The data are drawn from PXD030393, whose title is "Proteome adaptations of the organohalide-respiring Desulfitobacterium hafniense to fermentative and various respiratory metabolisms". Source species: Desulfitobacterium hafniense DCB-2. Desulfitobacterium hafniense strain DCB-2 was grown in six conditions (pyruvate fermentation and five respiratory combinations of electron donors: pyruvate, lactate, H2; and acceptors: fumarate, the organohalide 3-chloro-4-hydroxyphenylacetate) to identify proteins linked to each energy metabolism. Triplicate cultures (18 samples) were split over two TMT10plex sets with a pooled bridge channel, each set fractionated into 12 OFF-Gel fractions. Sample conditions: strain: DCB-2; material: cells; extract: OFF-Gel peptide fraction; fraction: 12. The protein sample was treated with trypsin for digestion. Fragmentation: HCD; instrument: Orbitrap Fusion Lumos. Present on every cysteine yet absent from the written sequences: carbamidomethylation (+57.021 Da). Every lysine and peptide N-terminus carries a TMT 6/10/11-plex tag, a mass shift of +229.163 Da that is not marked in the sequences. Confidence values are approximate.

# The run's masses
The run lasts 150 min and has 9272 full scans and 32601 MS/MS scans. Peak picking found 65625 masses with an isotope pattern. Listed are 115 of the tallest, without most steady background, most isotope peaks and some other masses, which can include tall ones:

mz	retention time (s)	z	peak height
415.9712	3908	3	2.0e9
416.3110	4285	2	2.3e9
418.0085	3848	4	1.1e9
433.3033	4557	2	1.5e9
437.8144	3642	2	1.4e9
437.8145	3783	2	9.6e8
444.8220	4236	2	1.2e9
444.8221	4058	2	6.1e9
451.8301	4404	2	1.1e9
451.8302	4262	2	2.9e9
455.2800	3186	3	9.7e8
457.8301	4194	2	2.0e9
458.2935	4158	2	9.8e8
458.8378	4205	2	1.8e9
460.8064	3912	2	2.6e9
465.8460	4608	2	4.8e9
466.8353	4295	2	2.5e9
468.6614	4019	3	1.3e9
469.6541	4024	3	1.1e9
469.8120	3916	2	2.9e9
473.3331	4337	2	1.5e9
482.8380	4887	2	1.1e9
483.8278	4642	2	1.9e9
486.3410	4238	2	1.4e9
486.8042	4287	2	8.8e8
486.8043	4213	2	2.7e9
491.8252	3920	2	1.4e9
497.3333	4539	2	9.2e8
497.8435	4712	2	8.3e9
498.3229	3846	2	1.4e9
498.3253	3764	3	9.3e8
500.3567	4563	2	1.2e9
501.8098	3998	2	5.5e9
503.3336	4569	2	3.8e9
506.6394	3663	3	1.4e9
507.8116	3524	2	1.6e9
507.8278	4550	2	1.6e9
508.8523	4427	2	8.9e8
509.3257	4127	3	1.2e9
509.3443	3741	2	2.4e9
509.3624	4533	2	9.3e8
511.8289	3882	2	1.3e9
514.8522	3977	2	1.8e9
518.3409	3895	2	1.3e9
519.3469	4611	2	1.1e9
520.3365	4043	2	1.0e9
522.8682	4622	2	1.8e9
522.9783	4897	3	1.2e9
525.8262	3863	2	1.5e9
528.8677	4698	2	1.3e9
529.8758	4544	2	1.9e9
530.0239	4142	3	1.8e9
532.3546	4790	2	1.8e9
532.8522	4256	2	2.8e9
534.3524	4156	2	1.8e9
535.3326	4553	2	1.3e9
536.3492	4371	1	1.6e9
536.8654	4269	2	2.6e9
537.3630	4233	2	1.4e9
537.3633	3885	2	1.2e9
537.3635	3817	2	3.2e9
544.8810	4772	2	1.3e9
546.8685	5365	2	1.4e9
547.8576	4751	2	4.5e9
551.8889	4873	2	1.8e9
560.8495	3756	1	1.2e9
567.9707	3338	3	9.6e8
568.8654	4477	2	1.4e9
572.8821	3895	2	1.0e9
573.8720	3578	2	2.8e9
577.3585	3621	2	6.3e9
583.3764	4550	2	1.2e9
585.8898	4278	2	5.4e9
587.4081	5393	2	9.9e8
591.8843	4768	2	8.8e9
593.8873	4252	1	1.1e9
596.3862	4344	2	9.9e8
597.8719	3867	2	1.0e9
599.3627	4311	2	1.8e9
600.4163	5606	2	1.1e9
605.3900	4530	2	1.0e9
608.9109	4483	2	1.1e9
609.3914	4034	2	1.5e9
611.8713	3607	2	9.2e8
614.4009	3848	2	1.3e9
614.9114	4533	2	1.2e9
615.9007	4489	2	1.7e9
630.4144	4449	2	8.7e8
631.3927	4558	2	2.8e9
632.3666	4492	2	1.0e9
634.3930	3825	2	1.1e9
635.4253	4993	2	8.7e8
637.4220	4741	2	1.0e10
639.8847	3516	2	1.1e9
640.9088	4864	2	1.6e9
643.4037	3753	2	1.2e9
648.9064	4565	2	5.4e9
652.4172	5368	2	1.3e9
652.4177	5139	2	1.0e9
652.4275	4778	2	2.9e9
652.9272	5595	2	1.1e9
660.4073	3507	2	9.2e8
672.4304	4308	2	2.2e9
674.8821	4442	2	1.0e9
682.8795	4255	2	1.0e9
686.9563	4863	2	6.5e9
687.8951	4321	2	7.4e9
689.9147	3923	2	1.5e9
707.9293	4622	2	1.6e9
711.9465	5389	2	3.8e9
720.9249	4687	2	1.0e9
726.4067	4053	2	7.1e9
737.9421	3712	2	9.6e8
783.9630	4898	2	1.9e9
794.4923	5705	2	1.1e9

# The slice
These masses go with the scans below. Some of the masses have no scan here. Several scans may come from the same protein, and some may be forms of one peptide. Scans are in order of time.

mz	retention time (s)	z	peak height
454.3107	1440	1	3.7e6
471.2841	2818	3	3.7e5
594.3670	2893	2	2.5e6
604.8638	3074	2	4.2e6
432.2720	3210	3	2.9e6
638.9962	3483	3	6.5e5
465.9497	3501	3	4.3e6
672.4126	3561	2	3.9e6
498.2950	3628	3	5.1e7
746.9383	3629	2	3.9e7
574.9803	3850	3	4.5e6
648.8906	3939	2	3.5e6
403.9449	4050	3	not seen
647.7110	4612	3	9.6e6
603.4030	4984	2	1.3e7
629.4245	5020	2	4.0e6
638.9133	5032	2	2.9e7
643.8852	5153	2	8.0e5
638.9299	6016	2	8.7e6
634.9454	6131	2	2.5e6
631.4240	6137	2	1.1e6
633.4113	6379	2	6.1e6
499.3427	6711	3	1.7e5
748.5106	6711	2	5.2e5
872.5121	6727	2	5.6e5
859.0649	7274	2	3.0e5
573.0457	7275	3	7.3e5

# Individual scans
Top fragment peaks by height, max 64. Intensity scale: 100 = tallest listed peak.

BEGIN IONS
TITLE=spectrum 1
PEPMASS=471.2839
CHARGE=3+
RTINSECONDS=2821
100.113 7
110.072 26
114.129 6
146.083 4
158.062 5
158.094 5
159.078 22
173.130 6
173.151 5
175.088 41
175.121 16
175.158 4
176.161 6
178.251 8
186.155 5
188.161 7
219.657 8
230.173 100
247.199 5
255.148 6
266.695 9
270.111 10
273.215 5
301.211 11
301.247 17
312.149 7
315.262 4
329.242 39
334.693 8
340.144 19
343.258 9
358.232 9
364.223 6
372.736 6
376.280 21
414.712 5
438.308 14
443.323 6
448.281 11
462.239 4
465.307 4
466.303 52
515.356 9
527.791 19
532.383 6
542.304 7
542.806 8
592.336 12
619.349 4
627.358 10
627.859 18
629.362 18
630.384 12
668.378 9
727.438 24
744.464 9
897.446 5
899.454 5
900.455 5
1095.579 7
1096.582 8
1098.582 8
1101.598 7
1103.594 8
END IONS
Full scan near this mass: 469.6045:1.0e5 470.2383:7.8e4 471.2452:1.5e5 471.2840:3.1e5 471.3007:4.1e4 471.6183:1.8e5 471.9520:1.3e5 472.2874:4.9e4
Peak identities: {"376.280": "y(1)", "532.383": "y(2)", "266.695": "y(2)++", "744.464": "y(4)", "372.736": "y(4)++", "542.304": "y(6)++", "329.242": "b(1)", "466.303": "b(2)", "668.378": "b(3)", "334.693": "b(3)++", "515.356": "y(2)-NH3", "630.384": "y(3)-NH3", "727.438": "y(4)-NH3", "364.223": "y(4)-NH3++", "301.247": "a(1)", "438.308": "a(2)", "110.072": "immonium H", "230.173": "tag ion", "542.806": "y(6)++ isotope"}
Likeliest peptide: VHW(ox)PDRK
P(correct): 0.90

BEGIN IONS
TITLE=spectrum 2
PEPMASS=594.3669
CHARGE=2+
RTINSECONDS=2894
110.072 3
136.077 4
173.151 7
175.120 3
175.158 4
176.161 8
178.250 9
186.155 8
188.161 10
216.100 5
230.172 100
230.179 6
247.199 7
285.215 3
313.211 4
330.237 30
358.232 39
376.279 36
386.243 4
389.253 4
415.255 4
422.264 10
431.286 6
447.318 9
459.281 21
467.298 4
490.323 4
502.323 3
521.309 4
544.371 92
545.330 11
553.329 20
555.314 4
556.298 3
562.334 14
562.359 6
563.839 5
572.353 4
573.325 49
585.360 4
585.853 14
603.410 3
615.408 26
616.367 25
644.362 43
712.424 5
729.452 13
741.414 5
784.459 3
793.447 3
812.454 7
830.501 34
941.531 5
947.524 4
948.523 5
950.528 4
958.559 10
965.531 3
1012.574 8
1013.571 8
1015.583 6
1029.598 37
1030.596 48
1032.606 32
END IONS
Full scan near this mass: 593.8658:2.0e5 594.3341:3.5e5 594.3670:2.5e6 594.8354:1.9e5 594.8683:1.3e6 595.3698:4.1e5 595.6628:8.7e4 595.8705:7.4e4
Peak identities: {"376.279": "y(1)", "447.318": "y(2)", "544.371": "y(3)", "615.408": "y(4)", "729.452": "y(5)", "830.501": "y(6)", "358.232": "b(1)", "459.281": "b(2)", "573.325": "b(3)", "644.362": "b(4)", "741.414": "b(5)", "812.454": "b(6)", "712.424": "y(5)-NH3", "555.314": "b(3)-H2O", "556.298": "b(3)-NH3", "330.237": "a(1)", "431.286": "a(2)", "545.330": "a(3)", "616.367": "a(4)", "784.459": "a(6)", "585.360": "prec-H2O++", "585.853": "prec-NH3++", "216.100": "int(TN)", "230.172": "tag ion"}
Likeliest peptide: QTNAPAK
P(correct): 0.99

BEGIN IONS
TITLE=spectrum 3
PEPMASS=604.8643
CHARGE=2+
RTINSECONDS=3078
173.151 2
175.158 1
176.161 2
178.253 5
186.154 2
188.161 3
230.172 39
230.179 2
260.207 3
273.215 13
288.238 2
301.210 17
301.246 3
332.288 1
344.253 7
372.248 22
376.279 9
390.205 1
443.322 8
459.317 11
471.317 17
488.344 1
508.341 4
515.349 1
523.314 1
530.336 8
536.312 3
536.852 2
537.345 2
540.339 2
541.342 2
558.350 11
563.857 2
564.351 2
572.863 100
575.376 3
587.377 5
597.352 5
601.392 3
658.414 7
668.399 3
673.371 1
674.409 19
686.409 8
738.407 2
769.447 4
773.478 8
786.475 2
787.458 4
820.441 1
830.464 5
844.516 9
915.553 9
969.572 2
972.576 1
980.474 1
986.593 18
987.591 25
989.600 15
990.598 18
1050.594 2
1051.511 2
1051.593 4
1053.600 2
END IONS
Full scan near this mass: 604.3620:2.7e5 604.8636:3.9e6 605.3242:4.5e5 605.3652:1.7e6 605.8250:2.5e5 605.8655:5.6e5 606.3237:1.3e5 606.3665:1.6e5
Peak identities: {"376.279": "y(1)", "523.314": "y(2)", "738.407": "y(4)", "301.210": "b(1)", "372.248": "b(2)", "471.317": "b(3)", "558.350": "b(4)", "686.409": "b(5)", "459.317": "y(2)-CH4SO", "587.377": "y(3)-CH4SO", "674.409": "y(4)-CH4SO", "773.478": "y(5)-CH4SO", "844.516": "y(6)-CH4SO", "540.339": "b(4)-H2O", "668.399": "b(5)-H2O", "769.447": "b(6)-CH4SO", "273.215": "a(1)", "344.253": "a(2)", "443.322": "a(3)", "658.414": "a(5)", "572.863": "prec-CH4SO++", "230.172": "tag ion"}
Likeliest peptide: AAVSQM(ox)K
P(correct): 0.99

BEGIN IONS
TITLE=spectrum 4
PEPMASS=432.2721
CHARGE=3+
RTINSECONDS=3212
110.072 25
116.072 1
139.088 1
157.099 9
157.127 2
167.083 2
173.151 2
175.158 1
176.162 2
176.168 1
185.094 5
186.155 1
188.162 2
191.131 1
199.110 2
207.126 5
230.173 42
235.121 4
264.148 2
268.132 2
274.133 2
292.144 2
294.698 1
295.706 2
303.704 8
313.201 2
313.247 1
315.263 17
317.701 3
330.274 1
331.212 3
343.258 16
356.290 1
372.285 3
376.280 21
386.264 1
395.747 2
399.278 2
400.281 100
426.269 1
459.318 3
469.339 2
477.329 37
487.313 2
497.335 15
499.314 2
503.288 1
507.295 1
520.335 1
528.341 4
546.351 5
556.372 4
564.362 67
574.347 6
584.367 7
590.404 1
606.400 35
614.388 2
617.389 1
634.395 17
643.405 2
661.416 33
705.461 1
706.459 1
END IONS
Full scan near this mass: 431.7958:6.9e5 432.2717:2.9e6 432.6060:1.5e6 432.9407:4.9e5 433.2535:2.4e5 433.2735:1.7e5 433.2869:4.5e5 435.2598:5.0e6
Peak identities: {"376.280": "y(1)", "477.329": "y(2)", "564.362": "y(3)", "661.416": "y(4)", "331.212": "y(4)++", "343.258": "b(1)", "400.281": "b(2)", "497.335": "b(3)", "634.395": "b(4)", "317.701": "b(4)++", "459.318": "y(2)-H2O", "546.351": "y(3)-H2O", "643.405": "y(4)-H2O", "315.263": "a(1)", "372.285": "a(2)", "469.339": "a(3)", "606.400": "a(4)", "426.269": "prec-H2O+++", "157.099": "int(PS-CO)", "167.083": "int(PS-H2O)", "185.094": "int(PS)", "207.126": "int(PH-CO)", "235.121": "int(PH)", "292.144": "int(GPH)", "110.072": "immonium H", "230.173": "tag ion"}
Likeliest peptide: IGPHPSTK
P(correct): 0.99

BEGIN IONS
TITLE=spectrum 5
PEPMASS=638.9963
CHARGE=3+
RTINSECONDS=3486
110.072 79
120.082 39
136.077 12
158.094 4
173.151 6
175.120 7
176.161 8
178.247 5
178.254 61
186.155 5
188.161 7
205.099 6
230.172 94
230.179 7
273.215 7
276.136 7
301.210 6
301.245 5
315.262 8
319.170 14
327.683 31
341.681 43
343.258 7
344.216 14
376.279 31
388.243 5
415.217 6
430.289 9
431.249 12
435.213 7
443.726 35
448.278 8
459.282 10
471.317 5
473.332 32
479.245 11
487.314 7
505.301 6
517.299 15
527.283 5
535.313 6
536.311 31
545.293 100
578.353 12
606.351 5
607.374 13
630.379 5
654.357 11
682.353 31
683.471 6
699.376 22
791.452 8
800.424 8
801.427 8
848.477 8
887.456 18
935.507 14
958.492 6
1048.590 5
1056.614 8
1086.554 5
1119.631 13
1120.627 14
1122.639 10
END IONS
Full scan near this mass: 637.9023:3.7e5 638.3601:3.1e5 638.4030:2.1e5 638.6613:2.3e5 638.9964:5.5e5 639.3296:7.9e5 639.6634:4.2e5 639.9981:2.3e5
Peak identities: {"376.279": "y(1)", "536.311": "y(2)", "699.376": "y(3)", "800.424": "y(4)", "887.456": "y(5)", "958.492": "y(6)", "1086.554": "y(8)", "344.216": "b(1)", "431.249": "b(2)", "545.293": "b(3)", "682.353": "b(4)", "341.681": "b(4)++", "415.217": "b(5)++", "443.726": "b(6)++", "479.245": "b(7)++", "527.283": "b(3)-H2O", "435.213": "b(6)-NH3++", "517.299": "a(3)", "654.357": "a(4)", "205.099": "int(FG)", "276.136": "int(FGA)", "110.072": "immonium H", "120.082": "immonium F", "136.077": "immonium Y", "230.172": "tag ion", "801.427": "y(4) isotope"}
Likeliest peptide: NSNHFGAASTYCK
P(correct): 0.99

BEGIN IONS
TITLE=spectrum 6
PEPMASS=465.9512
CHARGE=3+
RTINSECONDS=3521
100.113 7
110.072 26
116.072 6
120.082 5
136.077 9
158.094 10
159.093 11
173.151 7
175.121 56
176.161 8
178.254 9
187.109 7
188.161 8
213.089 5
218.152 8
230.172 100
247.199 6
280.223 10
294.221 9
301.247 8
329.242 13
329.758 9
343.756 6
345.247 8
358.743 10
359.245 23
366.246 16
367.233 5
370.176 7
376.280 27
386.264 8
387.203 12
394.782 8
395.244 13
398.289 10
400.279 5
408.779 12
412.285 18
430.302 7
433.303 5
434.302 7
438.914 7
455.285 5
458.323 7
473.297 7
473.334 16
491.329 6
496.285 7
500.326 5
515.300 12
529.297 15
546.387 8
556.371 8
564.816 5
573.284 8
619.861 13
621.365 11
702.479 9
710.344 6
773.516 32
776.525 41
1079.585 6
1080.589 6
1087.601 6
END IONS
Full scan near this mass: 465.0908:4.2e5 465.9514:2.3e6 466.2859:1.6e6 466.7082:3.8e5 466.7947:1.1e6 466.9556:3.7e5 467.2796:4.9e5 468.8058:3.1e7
Peak identities: {"175.121": "y(1)", "387.203": "y(3)", "573.284": "y(4)", "710.344": "y(5)", "294.221": "b(1)++", "343.756": "b(2)++", "412.285": "b(3)++", "158.094": "y(1)-NH3", "370.176": "y(3)-NH3", "110.072": "immonium H", "159.093": "immonium W", "230.172": "tag ion"}
Likeliest peptide: KVHWPDR
P(correct): 0.99

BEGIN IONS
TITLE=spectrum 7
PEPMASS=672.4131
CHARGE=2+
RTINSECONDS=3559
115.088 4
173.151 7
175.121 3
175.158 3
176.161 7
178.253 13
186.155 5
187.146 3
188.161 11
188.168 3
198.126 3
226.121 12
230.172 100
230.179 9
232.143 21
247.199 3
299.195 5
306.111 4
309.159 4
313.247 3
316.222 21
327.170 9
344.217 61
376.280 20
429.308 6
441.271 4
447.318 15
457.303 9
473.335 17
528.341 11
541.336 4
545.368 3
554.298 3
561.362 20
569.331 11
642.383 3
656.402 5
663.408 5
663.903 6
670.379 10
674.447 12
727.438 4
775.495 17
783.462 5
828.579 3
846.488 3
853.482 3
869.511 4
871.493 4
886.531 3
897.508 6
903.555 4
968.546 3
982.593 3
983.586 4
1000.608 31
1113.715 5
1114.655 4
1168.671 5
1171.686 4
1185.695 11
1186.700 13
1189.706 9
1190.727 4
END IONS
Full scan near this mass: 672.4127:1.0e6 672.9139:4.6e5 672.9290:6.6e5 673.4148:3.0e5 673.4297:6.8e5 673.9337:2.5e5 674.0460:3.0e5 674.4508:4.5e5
Peak identities: {"376.280": "y(1)", "447.318": "y(2)", "561.362": "y(3)", "674.447": "y(4)", "775.495": "y(5)", "903.555": "y(6)", "1000.608": "y(7)", "344.217": "b(1)", "441.271": "b(2)", "569.331": "b(3)", "670.379": "b(4)", "783.462": "b(5)", "897.508": "b(6)", "968.546": "b(7)", "429.308": "y(2)-H2O", "886.531": "y(6)-NH3", "982.593": "y(7)-H2O", "983.586": "y(7)-NH3", "316.222": "a(1)", "541.336": "a(3)", "642.383": "a(4)", "869.511": "a(6)", "663.408": "prec-H2O++", "663.903": "prec-NH3++", "198.126": "int(PQ-CO)", "226.121": "int(PQ)", "309.159": "int(PQT-H2O)", "327.170": "int(PQT)", "554.298": "int(PQTLN)", "230.172": "tag ion"}
Likeliest peptide: NPQTLNAK
P(correct): 0.99

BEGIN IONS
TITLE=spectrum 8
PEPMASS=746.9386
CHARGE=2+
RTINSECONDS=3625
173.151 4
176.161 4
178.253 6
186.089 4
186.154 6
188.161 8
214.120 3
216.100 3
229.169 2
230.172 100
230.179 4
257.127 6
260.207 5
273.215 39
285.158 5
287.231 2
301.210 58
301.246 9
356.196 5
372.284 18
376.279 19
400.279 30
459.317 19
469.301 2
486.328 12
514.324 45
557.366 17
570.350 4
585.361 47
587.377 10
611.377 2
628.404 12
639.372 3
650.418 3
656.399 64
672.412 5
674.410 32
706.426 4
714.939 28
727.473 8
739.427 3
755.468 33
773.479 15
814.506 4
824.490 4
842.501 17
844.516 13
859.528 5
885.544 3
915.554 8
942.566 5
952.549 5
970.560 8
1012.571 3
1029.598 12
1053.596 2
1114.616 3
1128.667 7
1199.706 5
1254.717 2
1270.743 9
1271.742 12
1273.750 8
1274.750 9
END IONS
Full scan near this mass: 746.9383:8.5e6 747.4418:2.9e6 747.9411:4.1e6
Relative to scan 3, this peptide measures about 284.15 Da heavier. Shared peaks include that scan's b(1) and y(1). Shifted by that mass: scan 3's b(2) to 656.399 (b(5) here), b(3) to 755.468 (b(6) here), b(4) to 842.501 (b(7) here), b(5) to 970.560 (b(8) here).
Peak identities: {"376.279": "y(1)", "301.210": "b(1)", "400.279": "b(2)", "514.324": "b(3)", "585.361": "b(4)", "656.399": "b(5)", "755.468": "b(6)", "842.501": "b(7)", "970.560": "b(8)", "459.317": "y(2)-CH4SO", "587.377": "y(3)-CH4SO", "674.410": "y(4)-CH4SO", "773.479": "y(5)-CH4SO", "844.516": "y(6)-CH4SO", "915.554": "y(7)-CH4SO", "1029.598": "y(8)-CH4SO", "1128.667": "y(9)-CH4SO", "639.372": "b(5)-NH3", "824.490": "b(7)-H2O", "952.549": "b(8)-H2O", "1053.596": "b(9)-CH4SO", "273.215": "a(1)", "372.284": "a(2)", "486.328": "a(3)", "557.366": "a(4)", "628.404": "a(5)", "727.473": "a(6)", "814.506": "a(7)", "942.566": "a(8)", "714.939": "prec-CH4SO++", "186.089": "int(NA)", "214.120": "int(VN)", "216.100": "int(SQ)", "257.127": "int(NAA)", "285.158": "int(VNA)", "356.196": "int(VNAA)", "230.172": "tag ion"}
Likeliest peptide: AVNAAVSQM(ox)K
P(correct): 0.99

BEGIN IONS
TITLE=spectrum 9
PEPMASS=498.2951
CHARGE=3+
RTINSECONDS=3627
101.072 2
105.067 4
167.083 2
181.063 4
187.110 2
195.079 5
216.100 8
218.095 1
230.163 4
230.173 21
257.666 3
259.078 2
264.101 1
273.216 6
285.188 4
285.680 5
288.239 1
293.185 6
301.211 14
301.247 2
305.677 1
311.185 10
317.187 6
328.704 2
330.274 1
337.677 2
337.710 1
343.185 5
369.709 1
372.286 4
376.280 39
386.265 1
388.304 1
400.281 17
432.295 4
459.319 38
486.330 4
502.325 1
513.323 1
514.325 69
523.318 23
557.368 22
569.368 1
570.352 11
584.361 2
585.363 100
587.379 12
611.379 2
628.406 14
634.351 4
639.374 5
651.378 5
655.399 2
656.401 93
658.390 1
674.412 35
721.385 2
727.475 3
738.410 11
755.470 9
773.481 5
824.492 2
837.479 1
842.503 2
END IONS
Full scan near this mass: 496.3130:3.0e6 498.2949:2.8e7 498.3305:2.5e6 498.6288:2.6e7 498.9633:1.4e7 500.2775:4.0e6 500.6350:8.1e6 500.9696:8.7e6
The same neutral mass as scan 8, in a different charge state and at about the same time. Recurring here: scan 8's b(1), b(2), b(3), b(4), b(5), b(6), b(7) and y(1).
Peak identities: {"376.280": "y(1)", "523.318": "y(2)", "651.378": "y(3)", "738.410": "y(4)", "369.709": "y(4)++", "837.479": "y(5)", "301.211": "b(1)", "400.281": "b(2)", "514.325": "b(3)", "585.363": "b(4)", "656.401": "b(5)", "755.470": "b(6)", "842.503": "b(7)", "459.319": "y(2)-CH4SO", "587.379": "y(3)-CH4SO", "634.351": "y(3)-NH3", "674.412": "y(4)-CH4SO", "721.385": "y(4)-NH3", "337.710": "y(4)-CH4SO++", "773.481": "y(5)-CH4SO", "639.374": "b(5)-NH3", "824.492": "b(7)-H2O", "273.216": "a(1)", "372.286": "a(2)", "486.330": "a(3)", "557.368": "a(4)", "628.406": "a(5)", "727.475": "a(6)", "187.110": "int(VS)", "216.100": "int(SQ)", "101.072": "immonium Q", "230.173": "tag ion"}
Likeliest peptide: AVNAAVSQM(ox)K
P(correct): 0.99

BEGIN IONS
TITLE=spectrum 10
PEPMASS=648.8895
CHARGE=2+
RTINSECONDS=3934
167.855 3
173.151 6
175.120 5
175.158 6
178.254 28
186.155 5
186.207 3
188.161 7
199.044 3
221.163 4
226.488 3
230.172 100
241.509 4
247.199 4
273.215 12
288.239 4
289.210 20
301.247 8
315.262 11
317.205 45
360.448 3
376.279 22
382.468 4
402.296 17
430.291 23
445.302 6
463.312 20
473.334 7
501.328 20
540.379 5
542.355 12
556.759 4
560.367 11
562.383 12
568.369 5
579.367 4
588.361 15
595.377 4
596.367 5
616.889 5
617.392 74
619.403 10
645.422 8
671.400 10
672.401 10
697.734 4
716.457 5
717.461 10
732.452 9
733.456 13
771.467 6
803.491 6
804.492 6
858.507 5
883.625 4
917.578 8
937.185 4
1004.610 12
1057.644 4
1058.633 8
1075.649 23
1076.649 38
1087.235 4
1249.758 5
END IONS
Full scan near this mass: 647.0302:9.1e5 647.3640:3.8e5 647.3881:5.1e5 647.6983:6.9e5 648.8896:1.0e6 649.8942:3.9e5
Peak identities: {"376.279": "y(1)", "463.312": "y(2)", "562.383": "y(3)", "317.205": "b(1)", "430.291": "b(2)", "501.328": "b(3)", "588.361": "b(4)", "445.302": "y(2)-H2O", "645.422": "y(4)-CH4SO", "732.452": "y(5)-CH4SO", "803.491": "y(6)-CH4SO", "671.400": "b(5)-CH4SO", "289.210": "a(1)", "402.296": "a(2)", "473.334": "a(3)", "560.367": "a(4)", "616.889": "prec-CH4SO++", "230.172": "tag ion", "804.492": "y(6)-CH4SO isotope"}
Likeliest peptide: SLASM(ox)VSK
P(correct): 0.99

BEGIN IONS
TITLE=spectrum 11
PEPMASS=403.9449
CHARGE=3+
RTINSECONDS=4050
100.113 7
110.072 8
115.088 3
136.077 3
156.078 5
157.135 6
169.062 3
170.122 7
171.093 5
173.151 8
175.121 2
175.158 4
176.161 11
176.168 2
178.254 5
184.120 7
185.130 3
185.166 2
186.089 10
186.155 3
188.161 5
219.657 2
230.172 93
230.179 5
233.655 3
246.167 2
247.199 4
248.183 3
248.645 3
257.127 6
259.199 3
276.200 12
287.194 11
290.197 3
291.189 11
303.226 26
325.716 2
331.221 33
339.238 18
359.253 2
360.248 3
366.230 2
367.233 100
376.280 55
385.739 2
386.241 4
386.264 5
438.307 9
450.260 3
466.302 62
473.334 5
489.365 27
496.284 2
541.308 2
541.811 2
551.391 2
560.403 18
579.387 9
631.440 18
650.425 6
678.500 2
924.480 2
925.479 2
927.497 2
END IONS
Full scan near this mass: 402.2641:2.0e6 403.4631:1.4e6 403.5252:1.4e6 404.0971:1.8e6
Peak identities: {"376.280": "y(1)", "489.365": "y(2)", "560.403": "y(3)", "631.440": "y(4)", "367.233": "b(1)", "184.120": "b(1)++", "466.302": "b(2)", "233.655": "b(2)++", "579.387": "b(3)", "290.197": "b(3)++", "650.425": "b(4)", "325.716": "b(4)++", "359.253": "y(1)-NH3", "339.238": "a(1)", "438.307": "a(2)", "551.391": "a(3)", "157.135": "int(IA-CO)", "185.130": "int(IA)", "110.072": "immonium H", "230.172": "tag ion"}
Likeliest peptide: HVIAALK
P(correct): 0.99

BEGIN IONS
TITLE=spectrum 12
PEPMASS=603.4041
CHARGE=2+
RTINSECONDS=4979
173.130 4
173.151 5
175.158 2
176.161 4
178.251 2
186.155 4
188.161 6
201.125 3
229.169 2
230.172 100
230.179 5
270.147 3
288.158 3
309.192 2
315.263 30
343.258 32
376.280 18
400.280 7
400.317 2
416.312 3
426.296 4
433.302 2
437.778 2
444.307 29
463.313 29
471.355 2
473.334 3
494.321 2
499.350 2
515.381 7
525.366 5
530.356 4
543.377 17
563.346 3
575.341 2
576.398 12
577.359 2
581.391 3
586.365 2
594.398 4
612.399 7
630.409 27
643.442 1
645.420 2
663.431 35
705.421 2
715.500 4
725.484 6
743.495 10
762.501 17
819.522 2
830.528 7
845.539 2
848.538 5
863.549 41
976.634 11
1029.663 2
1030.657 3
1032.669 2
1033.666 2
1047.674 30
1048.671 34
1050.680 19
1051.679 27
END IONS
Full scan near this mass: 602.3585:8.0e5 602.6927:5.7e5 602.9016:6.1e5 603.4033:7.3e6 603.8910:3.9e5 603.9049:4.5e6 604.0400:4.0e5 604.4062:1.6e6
Peak identities: {"376.280": "y(1)", "463.313": "y(2)", "576.398": "y(3)", "663.431": "y(4)", "762.501": "y(5)", "863.549": "y(6)", "343.258": "b(1)", "444.307": "b(2)", "543.377": "b(3)", "630.409": "b(4)", "743.495": "b(5)", "830.528": "b(6)", "645.420": "y(4)-H2O", "845.539": "y(6)-H2O", "426.296": "b(2)-H2O", "525.366": "b(3)-H2O", "612.399": "b(4)-H2O", "725.484": "b(5)-H2O", "315.263": "a(1)", "416.312": "a(2)", "515.381": "a(3)", "715.500": "a(5)", "594.398": "prec-H2O++", "173.130": "int(TV-CO)", "201.125": "int(TV)", "270.147": "int(TVS-H2O)", "288.158": "int(TVS)", "230.172": "tag ion"}
Likeliest peptide: ITVSISK
P(correct): 0.99

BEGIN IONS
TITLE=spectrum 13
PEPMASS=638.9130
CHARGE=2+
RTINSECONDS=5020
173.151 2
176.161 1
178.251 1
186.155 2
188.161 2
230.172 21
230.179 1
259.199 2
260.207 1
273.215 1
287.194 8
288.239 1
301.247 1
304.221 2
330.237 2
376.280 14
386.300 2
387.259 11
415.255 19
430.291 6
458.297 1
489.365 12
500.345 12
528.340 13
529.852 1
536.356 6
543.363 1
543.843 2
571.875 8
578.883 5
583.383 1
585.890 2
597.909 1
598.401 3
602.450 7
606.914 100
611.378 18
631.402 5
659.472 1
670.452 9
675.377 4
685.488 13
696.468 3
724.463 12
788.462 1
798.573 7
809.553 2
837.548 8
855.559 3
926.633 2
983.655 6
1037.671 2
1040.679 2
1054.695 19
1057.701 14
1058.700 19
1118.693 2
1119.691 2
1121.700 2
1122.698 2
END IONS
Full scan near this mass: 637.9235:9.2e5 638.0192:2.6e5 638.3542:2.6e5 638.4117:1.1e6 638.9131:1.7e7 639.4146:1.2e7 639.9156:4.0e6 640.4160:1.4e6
Peak identities: {"376.280": "y(1)", "489.365": "y(2)", "602.450": "y(3)", "287.194": "b(1)", "415.255": "b(2)", "528.340": "b(3)", "675.377": "b(4)", "788.462": "b(5)", "685.488": "y(4)-CH4SO", "798.573": "y(5)-CH4SO", "926.633": "y(6)-CH4SO", "611.378": "b(4)-CH4SO", "724.463": "b(5)-CH4SO", "837.548": "b(6)-CH4SO", "259.199": "a(1)", "387.259": "a(2)", "500.345": "a(3)", "606.914": "prec-CH4SO++", "230.172": "tag ion"}
Likeliest peptide: GQLM(ox)ILK
P(correct): 0.99

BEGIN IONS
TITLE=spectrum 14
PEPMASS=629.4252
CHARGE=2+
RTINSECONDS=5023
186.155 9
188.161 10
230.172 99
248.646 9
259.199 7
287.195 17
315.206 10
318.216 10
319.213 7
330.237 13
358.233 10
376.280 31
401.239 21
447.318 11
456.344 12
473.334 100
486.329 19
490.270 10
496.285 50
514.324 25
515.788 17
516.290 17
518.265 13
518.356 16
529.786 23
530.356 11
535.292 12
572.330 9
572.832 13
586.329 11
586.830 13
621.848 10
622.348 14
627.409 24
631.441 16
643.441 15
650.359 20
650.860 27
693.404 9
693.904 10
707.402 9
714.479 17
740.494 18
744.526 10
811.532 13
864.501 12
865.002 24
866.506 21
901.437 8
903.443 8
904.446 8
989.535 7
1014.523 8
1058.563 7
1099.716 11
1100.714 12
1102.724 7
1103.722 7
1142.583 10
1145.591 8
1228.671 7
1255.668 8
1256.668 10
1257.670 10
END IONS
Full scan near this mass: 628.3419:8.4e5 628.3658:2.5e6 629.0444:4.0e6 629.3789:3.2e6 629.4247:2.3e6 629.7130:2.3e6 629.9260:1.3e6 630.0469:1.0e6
Peak identities: {"376.280": "y(1)", "447.318": "y(2)", "518.356": "y(3)", "631.441": "y(4)", "744.526": "y(5)", "486.329": "y(7)++", "287.195": "b(1)", "401.239": "b(2)", "514.324": "b(3)", "627.409": "b(4)", "740.494": "b(5)", "811.532": "b(6)", "259.199": "a(1)", "230.172": "tag ion"}
Likeliest peptide: GNIILAAK
P(correct): 0.99

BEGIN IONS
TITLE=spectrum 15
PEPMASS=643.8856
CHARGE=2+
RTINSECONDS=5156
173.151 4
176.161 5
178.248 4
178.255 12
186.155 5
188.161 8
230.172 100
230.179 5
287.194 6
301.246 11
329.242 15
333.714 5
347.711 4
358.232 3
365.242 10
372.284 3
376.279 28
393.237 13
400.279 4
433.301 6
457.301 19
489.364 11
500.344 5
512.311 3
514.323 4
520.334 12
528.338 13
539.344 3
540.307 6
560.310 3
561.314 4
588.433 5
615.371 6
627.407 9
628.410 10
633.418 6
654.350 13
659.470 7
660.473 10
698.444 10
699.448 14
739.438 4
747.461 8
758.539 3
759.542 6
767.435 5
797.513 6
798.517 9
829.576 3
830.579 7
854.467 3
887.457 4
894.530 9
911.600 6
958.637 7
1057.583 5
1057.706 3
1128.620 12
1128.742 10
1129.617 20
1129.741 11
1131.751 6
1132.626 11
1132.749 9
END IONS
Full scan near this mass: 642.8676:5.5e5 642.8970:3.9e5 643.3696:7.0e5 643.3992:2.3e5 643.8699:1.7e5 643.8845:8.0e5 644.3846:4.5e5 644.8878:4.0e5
Peak identities: {"376.279": "y(1)", "433.301": "y(2)", "520.334": "y(3)", "633.418": "y(4)", "747.461": "y(5)", "894.530": "y(6)", "393.237": "b(1)", "540.307": "b(2)", "654.350": "b(3)", "767.435": "b(4)", "854.467": "b(5)", "365.242": "a(1)", "512.311": "a(2)", "739.438": "a(4)", "230.172": "tag ion"}
Likeliest peptide: YFNLSGK
P(correct): 0.99

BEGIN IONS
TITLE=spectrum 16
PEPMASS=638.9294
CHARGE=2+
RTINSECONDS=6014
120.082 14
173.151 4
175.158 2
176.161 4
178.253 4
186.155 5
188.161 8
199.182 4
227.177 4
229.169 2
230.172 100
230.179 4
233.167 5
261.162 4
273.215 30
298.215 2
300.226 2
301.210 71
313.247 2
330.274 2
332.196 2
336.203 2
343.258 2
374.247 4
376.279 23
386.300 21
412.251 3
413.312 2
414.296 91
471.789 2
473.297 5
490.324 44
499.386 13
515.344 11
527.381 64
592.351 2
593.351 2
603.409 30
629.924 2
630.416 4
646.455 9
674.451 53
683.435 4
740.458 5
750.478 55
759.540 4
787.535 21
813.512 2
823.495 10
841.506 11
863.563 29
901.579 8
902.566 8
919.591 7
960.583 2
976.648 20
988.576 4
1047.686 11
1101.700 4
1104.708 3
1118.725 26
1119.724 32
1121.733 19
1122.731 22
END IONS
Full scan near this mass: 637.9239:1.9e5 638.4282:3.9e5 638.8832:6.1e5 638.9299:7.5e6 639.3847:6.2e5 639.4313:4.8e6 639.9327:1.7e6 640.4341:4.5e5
Peak identities: {"376.279": "y(1)", "490.324": "y(2)", "603.409": "y(3)", "750.478": "y(4)", "863.563": "y(5)", "976.648": "y(6)", "301.210": "b(1)", "414.296": "b(2)", "527.381": "b(3)", "674.451": "b(4)", "787.535": "b(5)", "901.579": "b(6)", "473.297": "y(2)-NH3", "273.215": "a(1)", "386.300": "a(2)", "499.386": "a(3)", "646.455": "a(4)", "759.540": "a(5)", "629.924": "prec-H2O++", "630.416": "prec-NH3++", "199.182": "int(LI-CO)", "227.177": "int(LI)", "233.167": "int(IF-CO)", "261.162": "int(IF)", "374.247": "int(LIF)", "120.082": "immonium F", "230.172": "tag ion"}
Likeliest peptide: ALIFINK
P(correct): 0.99

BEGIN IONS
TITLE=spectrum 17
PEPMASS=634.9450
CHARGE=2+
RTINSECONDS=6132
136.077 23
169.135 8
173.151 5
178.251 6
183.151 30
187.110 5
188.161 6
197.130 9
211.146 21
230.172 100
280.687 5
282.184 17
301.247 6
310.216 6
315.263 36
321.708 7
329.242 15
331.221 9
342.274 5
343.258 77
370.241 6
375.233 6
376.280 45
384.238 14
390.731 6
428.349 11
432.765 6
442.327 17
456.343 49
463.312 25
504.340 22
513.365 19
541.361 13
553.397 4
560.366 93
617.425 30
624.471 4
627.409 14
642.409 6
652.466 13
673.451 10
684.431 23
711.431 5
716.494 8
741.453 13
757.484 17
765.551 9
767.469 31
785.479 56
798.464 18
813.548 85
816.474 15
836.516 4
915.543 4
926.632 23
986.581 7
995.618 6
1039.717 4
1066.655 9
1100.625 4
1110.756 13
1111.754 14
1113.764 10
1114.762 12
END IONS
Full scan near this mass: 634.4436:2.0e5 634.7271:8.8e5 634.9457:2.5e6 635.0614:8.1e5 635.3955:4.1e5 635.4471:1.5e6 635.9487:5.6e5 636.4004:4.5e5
Peak identities: {"376.280": "y(1)", "504.340": "y(2)", "617.425": "y(3)", "716.494": "y(4)", "813.548": "y(5)", "926.632": "y(6)", "343.258": "b(1)", "456.343": "b(2)", "553.397": "b(3)", "652.466": "b(4)", "765.551": "b(5)", "315.263": "a(1)", "428.349": "a(2)", "624.471": "a(4)", "310.216": "int(LPV)", "230.172": "tag ion"}
Likeliest peptide: LLPVLQK
P(correct): 0.99

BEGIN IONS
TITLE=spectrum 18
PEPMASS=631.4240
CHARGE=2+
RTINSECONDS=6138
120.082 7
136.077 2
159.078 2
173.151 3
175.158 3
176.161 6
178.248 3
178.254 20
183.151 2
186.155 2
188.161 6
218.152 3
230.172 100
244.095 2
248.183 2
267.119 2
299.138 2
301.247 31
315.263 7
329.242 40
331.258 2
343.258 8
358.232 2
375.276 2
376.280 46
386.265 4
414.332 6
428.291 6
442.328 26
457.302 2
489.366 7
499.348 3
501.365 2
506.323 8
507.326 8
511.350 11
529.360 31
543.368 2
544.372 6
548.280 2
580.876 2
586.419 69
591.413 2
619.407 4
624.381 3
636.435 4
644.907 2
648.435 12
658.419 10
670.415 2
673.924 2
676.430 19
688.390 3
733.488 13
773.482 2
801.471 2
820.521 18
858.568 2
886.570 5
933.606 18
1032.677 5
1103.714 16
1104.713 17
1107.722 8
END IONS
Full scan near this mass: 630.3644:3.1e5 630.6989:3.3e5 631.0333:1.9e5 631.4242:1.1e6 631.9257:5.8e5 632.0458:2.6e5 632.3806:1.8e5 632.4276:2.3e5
Peak identities: {"376.280": "y(1)", "489.366": "y(2)", "586.419": "y(3)", "733.488": "y(4)", "820.521": "y(5)", "933.606": "y(6)", "329.242": "b(1)", "442.328": "b(2)", "529.360": "b(3)", "676.430": "b(4)", "773.482": "b(5)", "886.570": "b(6)", "511.350": "b(3)-H2O", "658.419": "b(4)-H2O", "301.247": "a(1)", "414.332": "a(2)", "501.365": "a(3)", "648.435": "a(4)", "120.082": "immonium F", "230.172": "tag ion"}
Likeliest peptide: VISFPIK
P(correct): 0.99

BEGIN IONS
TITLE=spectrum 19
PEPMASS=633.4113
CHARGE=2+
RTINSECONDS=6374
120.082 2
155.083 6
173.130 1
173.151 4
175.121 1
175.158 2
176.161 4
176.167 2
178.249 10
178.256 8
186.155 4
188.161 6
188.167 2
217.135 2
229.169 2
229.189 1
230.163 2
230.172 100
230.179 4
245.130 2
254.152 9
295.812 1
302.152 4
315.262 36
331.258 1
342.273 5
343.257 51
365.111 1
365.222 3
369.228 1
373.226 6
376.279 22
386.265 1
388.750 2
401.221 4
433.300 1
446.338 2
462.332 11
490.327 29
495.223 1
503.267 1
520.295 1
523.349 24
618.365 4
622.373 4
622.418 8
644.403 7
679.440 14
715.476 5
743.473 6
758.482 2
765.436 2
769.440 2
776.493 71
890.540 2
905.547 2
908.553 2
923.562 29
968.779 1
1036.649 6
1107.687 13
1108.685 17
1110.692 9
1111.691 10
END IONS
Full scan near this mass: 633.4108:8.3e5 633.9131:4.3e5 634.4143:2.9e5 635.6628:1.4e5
Peak identities: {"376.279": "y(1)", "523.349": "y(2)", "622.418": "y(3)", "679.440": "y(4)", "776.493": "y(5)", "388.750": "y(5)++", "923.562": "y(6)", "343.257": "b(1)", "490.327": "b(2)", "644.403": "b(4)", "743.473": "b(5)", "890.540": "b(6)", "315.262": "a(1)", "462.332": "a(2)", "715.476": "a(5)", "155.083": "int(PG)", "217.135": "int(FP-CO)", "245.130": "int(FP)", "254.152": "int(PGV)", "302.152": "int(FPG)", "401.221": "int(FPGV)", "120.082": "immonium F", "230.172": "tag ion"}
Likeliest peptide: IFPGVFK
P(correct): 0.99

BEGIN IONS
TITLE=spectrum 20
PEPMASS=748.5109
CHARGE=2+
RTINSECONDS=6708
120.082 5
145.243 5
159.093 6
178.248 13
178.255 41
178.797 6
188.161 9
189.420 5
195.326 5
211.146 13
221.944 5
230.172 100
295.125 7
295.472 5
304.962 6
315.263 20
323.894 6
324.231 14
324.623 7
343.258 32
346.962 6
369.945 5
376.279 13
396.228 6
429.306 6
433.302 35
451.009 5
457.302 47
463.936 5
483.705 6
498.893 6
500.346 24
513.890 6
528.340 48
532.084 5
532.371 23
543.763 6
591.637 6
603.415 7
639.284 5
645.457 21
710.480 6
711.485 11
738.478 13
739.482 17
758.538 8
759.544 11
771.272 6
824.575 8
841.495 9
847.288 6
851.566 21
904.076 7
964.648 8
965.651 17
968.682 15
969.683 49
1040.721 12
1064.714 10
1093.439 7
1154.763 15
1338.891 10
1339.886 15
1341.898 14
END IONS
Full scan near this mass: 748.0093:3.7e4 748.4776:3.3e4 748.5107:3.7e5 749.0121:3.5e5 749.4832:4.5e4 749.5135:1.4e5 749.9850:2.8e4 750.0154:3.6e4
Peak identities: {"376.279": "y(1)", "433.302": "y(2)", "532.371": "y(3)", "645.457": "y(4)", "758.538": "y(5)", "968.682": "y(7)", "343.258": "b(1)", "457.302": "b(2)", "528.340": "b(3)", "738.478": "b(5)", "851.566": "b(6)", "964.648": "b(7)", "315.263": "a(1)", "429.306": "a(2)", "500.346": "a(3)", "710.480": "a(5)", "324.231": "int(PLL)", "396.228": "int(NAPL)", "230.172": "tag ion"}
Likeliest peptide: LNAPLLLVGK
P(correct): 0.99

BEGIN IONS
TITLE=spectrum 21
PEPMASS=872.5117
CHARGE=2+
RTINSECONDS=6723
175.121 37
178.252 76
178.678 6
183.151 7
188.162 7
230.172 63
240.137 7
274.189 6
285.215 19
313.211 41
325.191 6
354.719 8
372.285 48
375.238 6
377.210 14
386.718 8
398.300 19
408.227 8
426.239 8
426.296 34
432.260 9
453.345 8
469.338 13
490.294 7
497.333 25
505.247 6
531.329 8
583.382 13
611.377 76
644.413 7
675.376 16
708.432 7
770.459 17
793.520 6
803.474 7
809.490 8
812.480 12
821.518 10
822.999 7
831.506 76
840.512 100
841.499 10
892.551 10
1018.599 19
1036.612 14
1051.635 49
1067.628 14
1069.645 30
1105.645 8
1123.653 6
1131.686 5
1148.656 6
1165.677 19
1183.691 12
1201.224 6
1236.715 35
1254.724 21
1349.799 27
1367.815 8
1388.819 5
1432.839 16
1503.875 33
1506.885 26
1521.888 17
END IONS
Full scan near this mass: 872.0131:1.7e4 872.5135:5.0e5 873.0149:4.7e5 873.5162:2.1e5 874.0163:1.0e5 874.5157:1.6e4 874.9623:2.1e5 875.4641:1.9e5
Peak identities: {"175.121": "y(1)", "274.189": "y(2)", "375.238": "y(3)", "432.260": "y(4)", "531.329": "y(5)", "644.413": "y(6)", "1069.645": "y(10)", "1183.691": "y(11)", "1254.724": "y(12)", "1367.815": "y(13)", "377.210": "b(1)", "490.294": "b(2)", "675.376": "b(4)", "1051.635": "y(10)-H2O", "1165.677": "y(11)-H2O", "1236.715": "y(12)-H2O", "1349.799": "y(13)-H2O", "426.296": "b(2)-CH4SO", "497.333": "b(3)-CH4SO", "611.377": "b(4)-CH4SO", "1036.612": "b(8)-CH4SO", "840.512": "prec-CH4SO++", "426.239": "int(P(ox)LAQ)", "230.172": "tag ion"}
Likeliest peptide: M(ox)IANP(ox)LAQLVGTVR
P(correct): 0.45

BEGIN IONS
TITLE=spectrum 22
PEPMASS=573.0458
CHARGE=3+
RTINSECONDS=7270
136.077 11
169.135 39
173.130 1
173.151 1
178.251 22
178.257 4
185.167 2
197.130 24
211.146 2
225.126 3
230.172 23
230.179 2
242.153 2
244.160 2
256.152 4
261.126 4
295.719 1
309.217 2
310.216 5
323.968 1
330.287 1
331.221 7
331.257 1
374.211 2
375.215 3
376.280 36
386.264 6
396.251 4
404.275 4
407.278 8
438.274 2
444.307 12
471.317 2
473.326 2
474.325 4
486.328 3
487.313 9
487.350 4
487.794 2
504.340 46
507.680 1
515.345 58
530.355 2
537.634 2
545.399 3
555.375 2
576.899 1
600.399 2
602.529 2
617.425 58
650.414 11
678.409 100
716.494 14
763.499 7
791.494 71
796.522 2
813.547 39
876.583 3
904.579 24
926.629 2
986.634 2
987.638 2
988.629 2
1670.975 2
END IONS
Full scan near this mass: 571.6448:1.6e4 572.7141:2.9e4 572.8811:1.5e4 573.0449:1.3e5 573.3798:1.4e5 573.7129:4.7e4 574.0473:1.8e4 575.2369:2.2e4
Relative to scan 17, the neutral mass is about 448.24 Da heavier. Recurring here: scan 17's y(1), y(2), y(3), y(4), y(5) and y(6). Moved by the same mass: that scan's b(1) to 791.494 (b(5) here), b(2) to 904.579 (b(6) here).
Peak identities: {"376.280": "y(1)", "504.340": "y(2)", "617.425": "y(3)", "309.217": "y(3)++", "716.494": "y(4)", "813.547": "y(5)", "407.278": "y(5)++", "926.629": "y(6)", "331.221": "b(1)", "444.307": "b(2)", "515.345": "b(3)", "678.409": "b(4)", "791.494": "b(5)", "904.579": "b(6)", "486.328": "y(2)-H2O", "487.313": "y(2)-NH3", "244.160": "y(2)-NH3++", "600.399": "y(3)-NH3", "796.522": "y(5)-NH3", "487.350": "a(3)", "650.414": "a(4)", "763.499": "a(5)", "876.583": "a(6)", "169.135": "int(PV-CO)", "197.130": "int(PV)", "211.146": "int(LP)", "242.153": "int(LQ)", "310.216": "int(LPV)", "438.274": "int(PVLQ)", "136.077": "immonium Y", "230.172": "tag ion"}
Likeliest peptide: TLAYLLPVLQK
P(correct): 0.99

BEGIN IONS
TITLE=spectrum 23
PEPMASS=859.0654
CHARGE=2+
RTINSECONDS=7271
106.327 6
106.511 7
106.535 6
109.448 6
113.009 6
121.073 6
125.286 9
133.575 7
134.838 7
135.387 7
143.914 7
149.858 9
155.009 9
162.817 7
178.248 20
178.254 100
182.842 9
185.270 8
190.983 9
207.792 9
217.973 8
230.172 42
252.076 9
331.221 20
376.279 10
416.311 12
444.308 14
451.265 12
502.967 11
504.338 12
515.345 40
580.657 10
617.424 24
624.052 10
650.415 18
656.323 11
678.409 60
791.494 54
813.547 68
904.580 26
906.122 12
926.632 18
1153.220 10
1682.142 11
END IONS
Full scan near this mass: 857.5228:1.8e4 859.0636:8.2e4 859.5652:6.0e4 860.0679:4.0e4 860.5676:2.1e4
Same neutral mass as scan 22, at another charge and at about the same time. Recurring here: that scan's b(4), b(5), b(6), y(1), y(2), y(3), y(5) and y(6).
Peak identities: {"376.279": "y(1)", "504.338": "y(2)", "617.424": "y(3)", "813.547": "y(5)", "926.632": "y(6)", "331.221": "b(1)", "444.308": "b(2)", "515.345": "b(3)", "678.409": "b(4)", "791.494": "b(5)", "904.580": "b(6)", "416.311": "a(2)", "650.415": "a(4)", "230.172": "tag ion"}
Likeliest peptide: TLAYLLPVLQK
P(correct): 0.99

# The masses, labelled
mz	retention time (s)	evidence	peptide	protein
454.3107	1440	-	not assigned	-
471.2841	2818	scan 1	VHW(ox)PDRK	secE
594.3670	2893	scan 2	QTNAPAK	secE
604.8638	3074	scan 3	AAVSQM(ox)K	Methyl-accepting chemotaxis sensory transducer (B8G2B1)
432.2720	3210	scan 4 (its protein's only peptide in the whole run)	IGPHPSTK	Biotin carboxylase (B8FQ64) (rests on one peptide)
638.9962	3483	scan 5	NSNHFGAASTYCK	Malate dehydrogenase (B8FVL5)
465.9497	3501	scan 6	KVHWPDR	secE
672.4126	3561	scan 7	NPQTLNAK	Non-specific serine/threonine protein kinase (B8FUB3)
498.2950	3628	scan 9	AVNAAVSQM(ox)K	a variant or close relative of Methyl-accepting chemotaxis sensory transducer (B8G2B1)
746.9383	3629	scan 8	AVNAAVSQM(ox)K	a variant or close relative of Methyl-accepting chemotaxis sensory transducer (B8G2B1)
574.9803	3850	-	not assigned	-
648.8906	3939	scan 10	SLASM(ox)VSK	Methyl-accepting chemotaxis sensory transducer (B8G2B1)
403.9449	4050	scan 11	HVIAALK	Non-specific serine/threonine protein kinase (B8FUB3)
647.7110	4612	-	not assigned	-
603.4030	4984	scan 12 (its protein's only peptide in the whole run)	ITVSISK	Uncharacterized protein (B8FWC5) (rests on one peptide)
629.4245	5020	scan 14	GNIILAAK	Malate dehydrogenase (B8FVL5)
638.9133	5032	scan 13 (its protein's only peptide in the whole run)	GQLM(ox)ILK	Dhaf_3629 (rests on one peptide)
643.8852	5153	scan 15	YFNLSGK	Immunoglobulin I-set domain protein (B8FU14)
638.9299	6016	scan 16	ALIFINK	DEAD/DEAH box helicase domain protein (B8FYM7)
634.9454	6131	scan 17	LLPVLQK	DEAD/DEAH box helicase domain protein (B8FYM7)
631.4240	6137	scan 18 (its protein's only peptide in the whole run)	VISFPIK	Prokaryotic membrane lipoprotein lipid attachment site profile (B8FRZ3) (rests on one peptide)
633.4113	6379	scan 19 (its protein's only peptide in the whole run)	IFPGVFK	DSY1630 (rests on one peptide)
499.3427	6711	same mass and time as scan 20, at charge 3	LNAPLLLVGK	Immunoglobulin I-set domain protein (B8FU14)
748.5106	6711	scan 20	LNAPLLLVGK	Immunoglobulin I-set domain protein (B8FU14)
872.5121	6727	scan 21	M(ox)IANP(ox)LAQLVGTVR (only a guess)	Methyl-accepting chemotaxis sensory transducer (B8G2B1), if the peptide is right
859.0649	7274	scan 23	TLAYLLPVLQK	DEAD/DEAH box helicase domain protein (B8FYM7)
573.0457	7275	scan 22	TLAYLLPVLQK	DEAD/DEAH box helicase domain protein (B8FYM7)

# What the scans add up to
- Scans 1, 2 and 6: 3 peptides of Protein translocase subunit SecE (secE, B8G1U8). These scans cover residues 7-13 and 29-36 of its 72 residues.
- Scans 3, 8, 9 and 10: 3 peptides of Methyl-accepting chemotaxis sensory transducer (Dhaf_1373, B8G2B1) or of its close relatives. Scan 21 may belong here too.
- Scans 5 and 14: 2 peptides of Malate dehydrogenase (Dhaf_4412, B8FVL5). These scans cover residues 114-126 and 183-190 of its 351 residues.
- Scans 7 and 11: 2 peptides of Non-specific serine/threonine protein kinase (Dhaf_2499, B8FUB3). These scans cover residues 86-92 and 750-757 of its 1082 residues.
- Scans 15 and 20: 2 peptides of Immunoglobulin I-set domain protein (Dhaf_0496, B8FU14). These scans cover residues 1294-1303 and 1472-1478 of its 1550 residues.
- Scans 16, 17, 22 and 23: 3 peptides of DEAD/DEAH box helicase domain protein (Dhaf_2927, B8FYM7). These scans cover residues 59-69 and 251-257 of its 443 residues.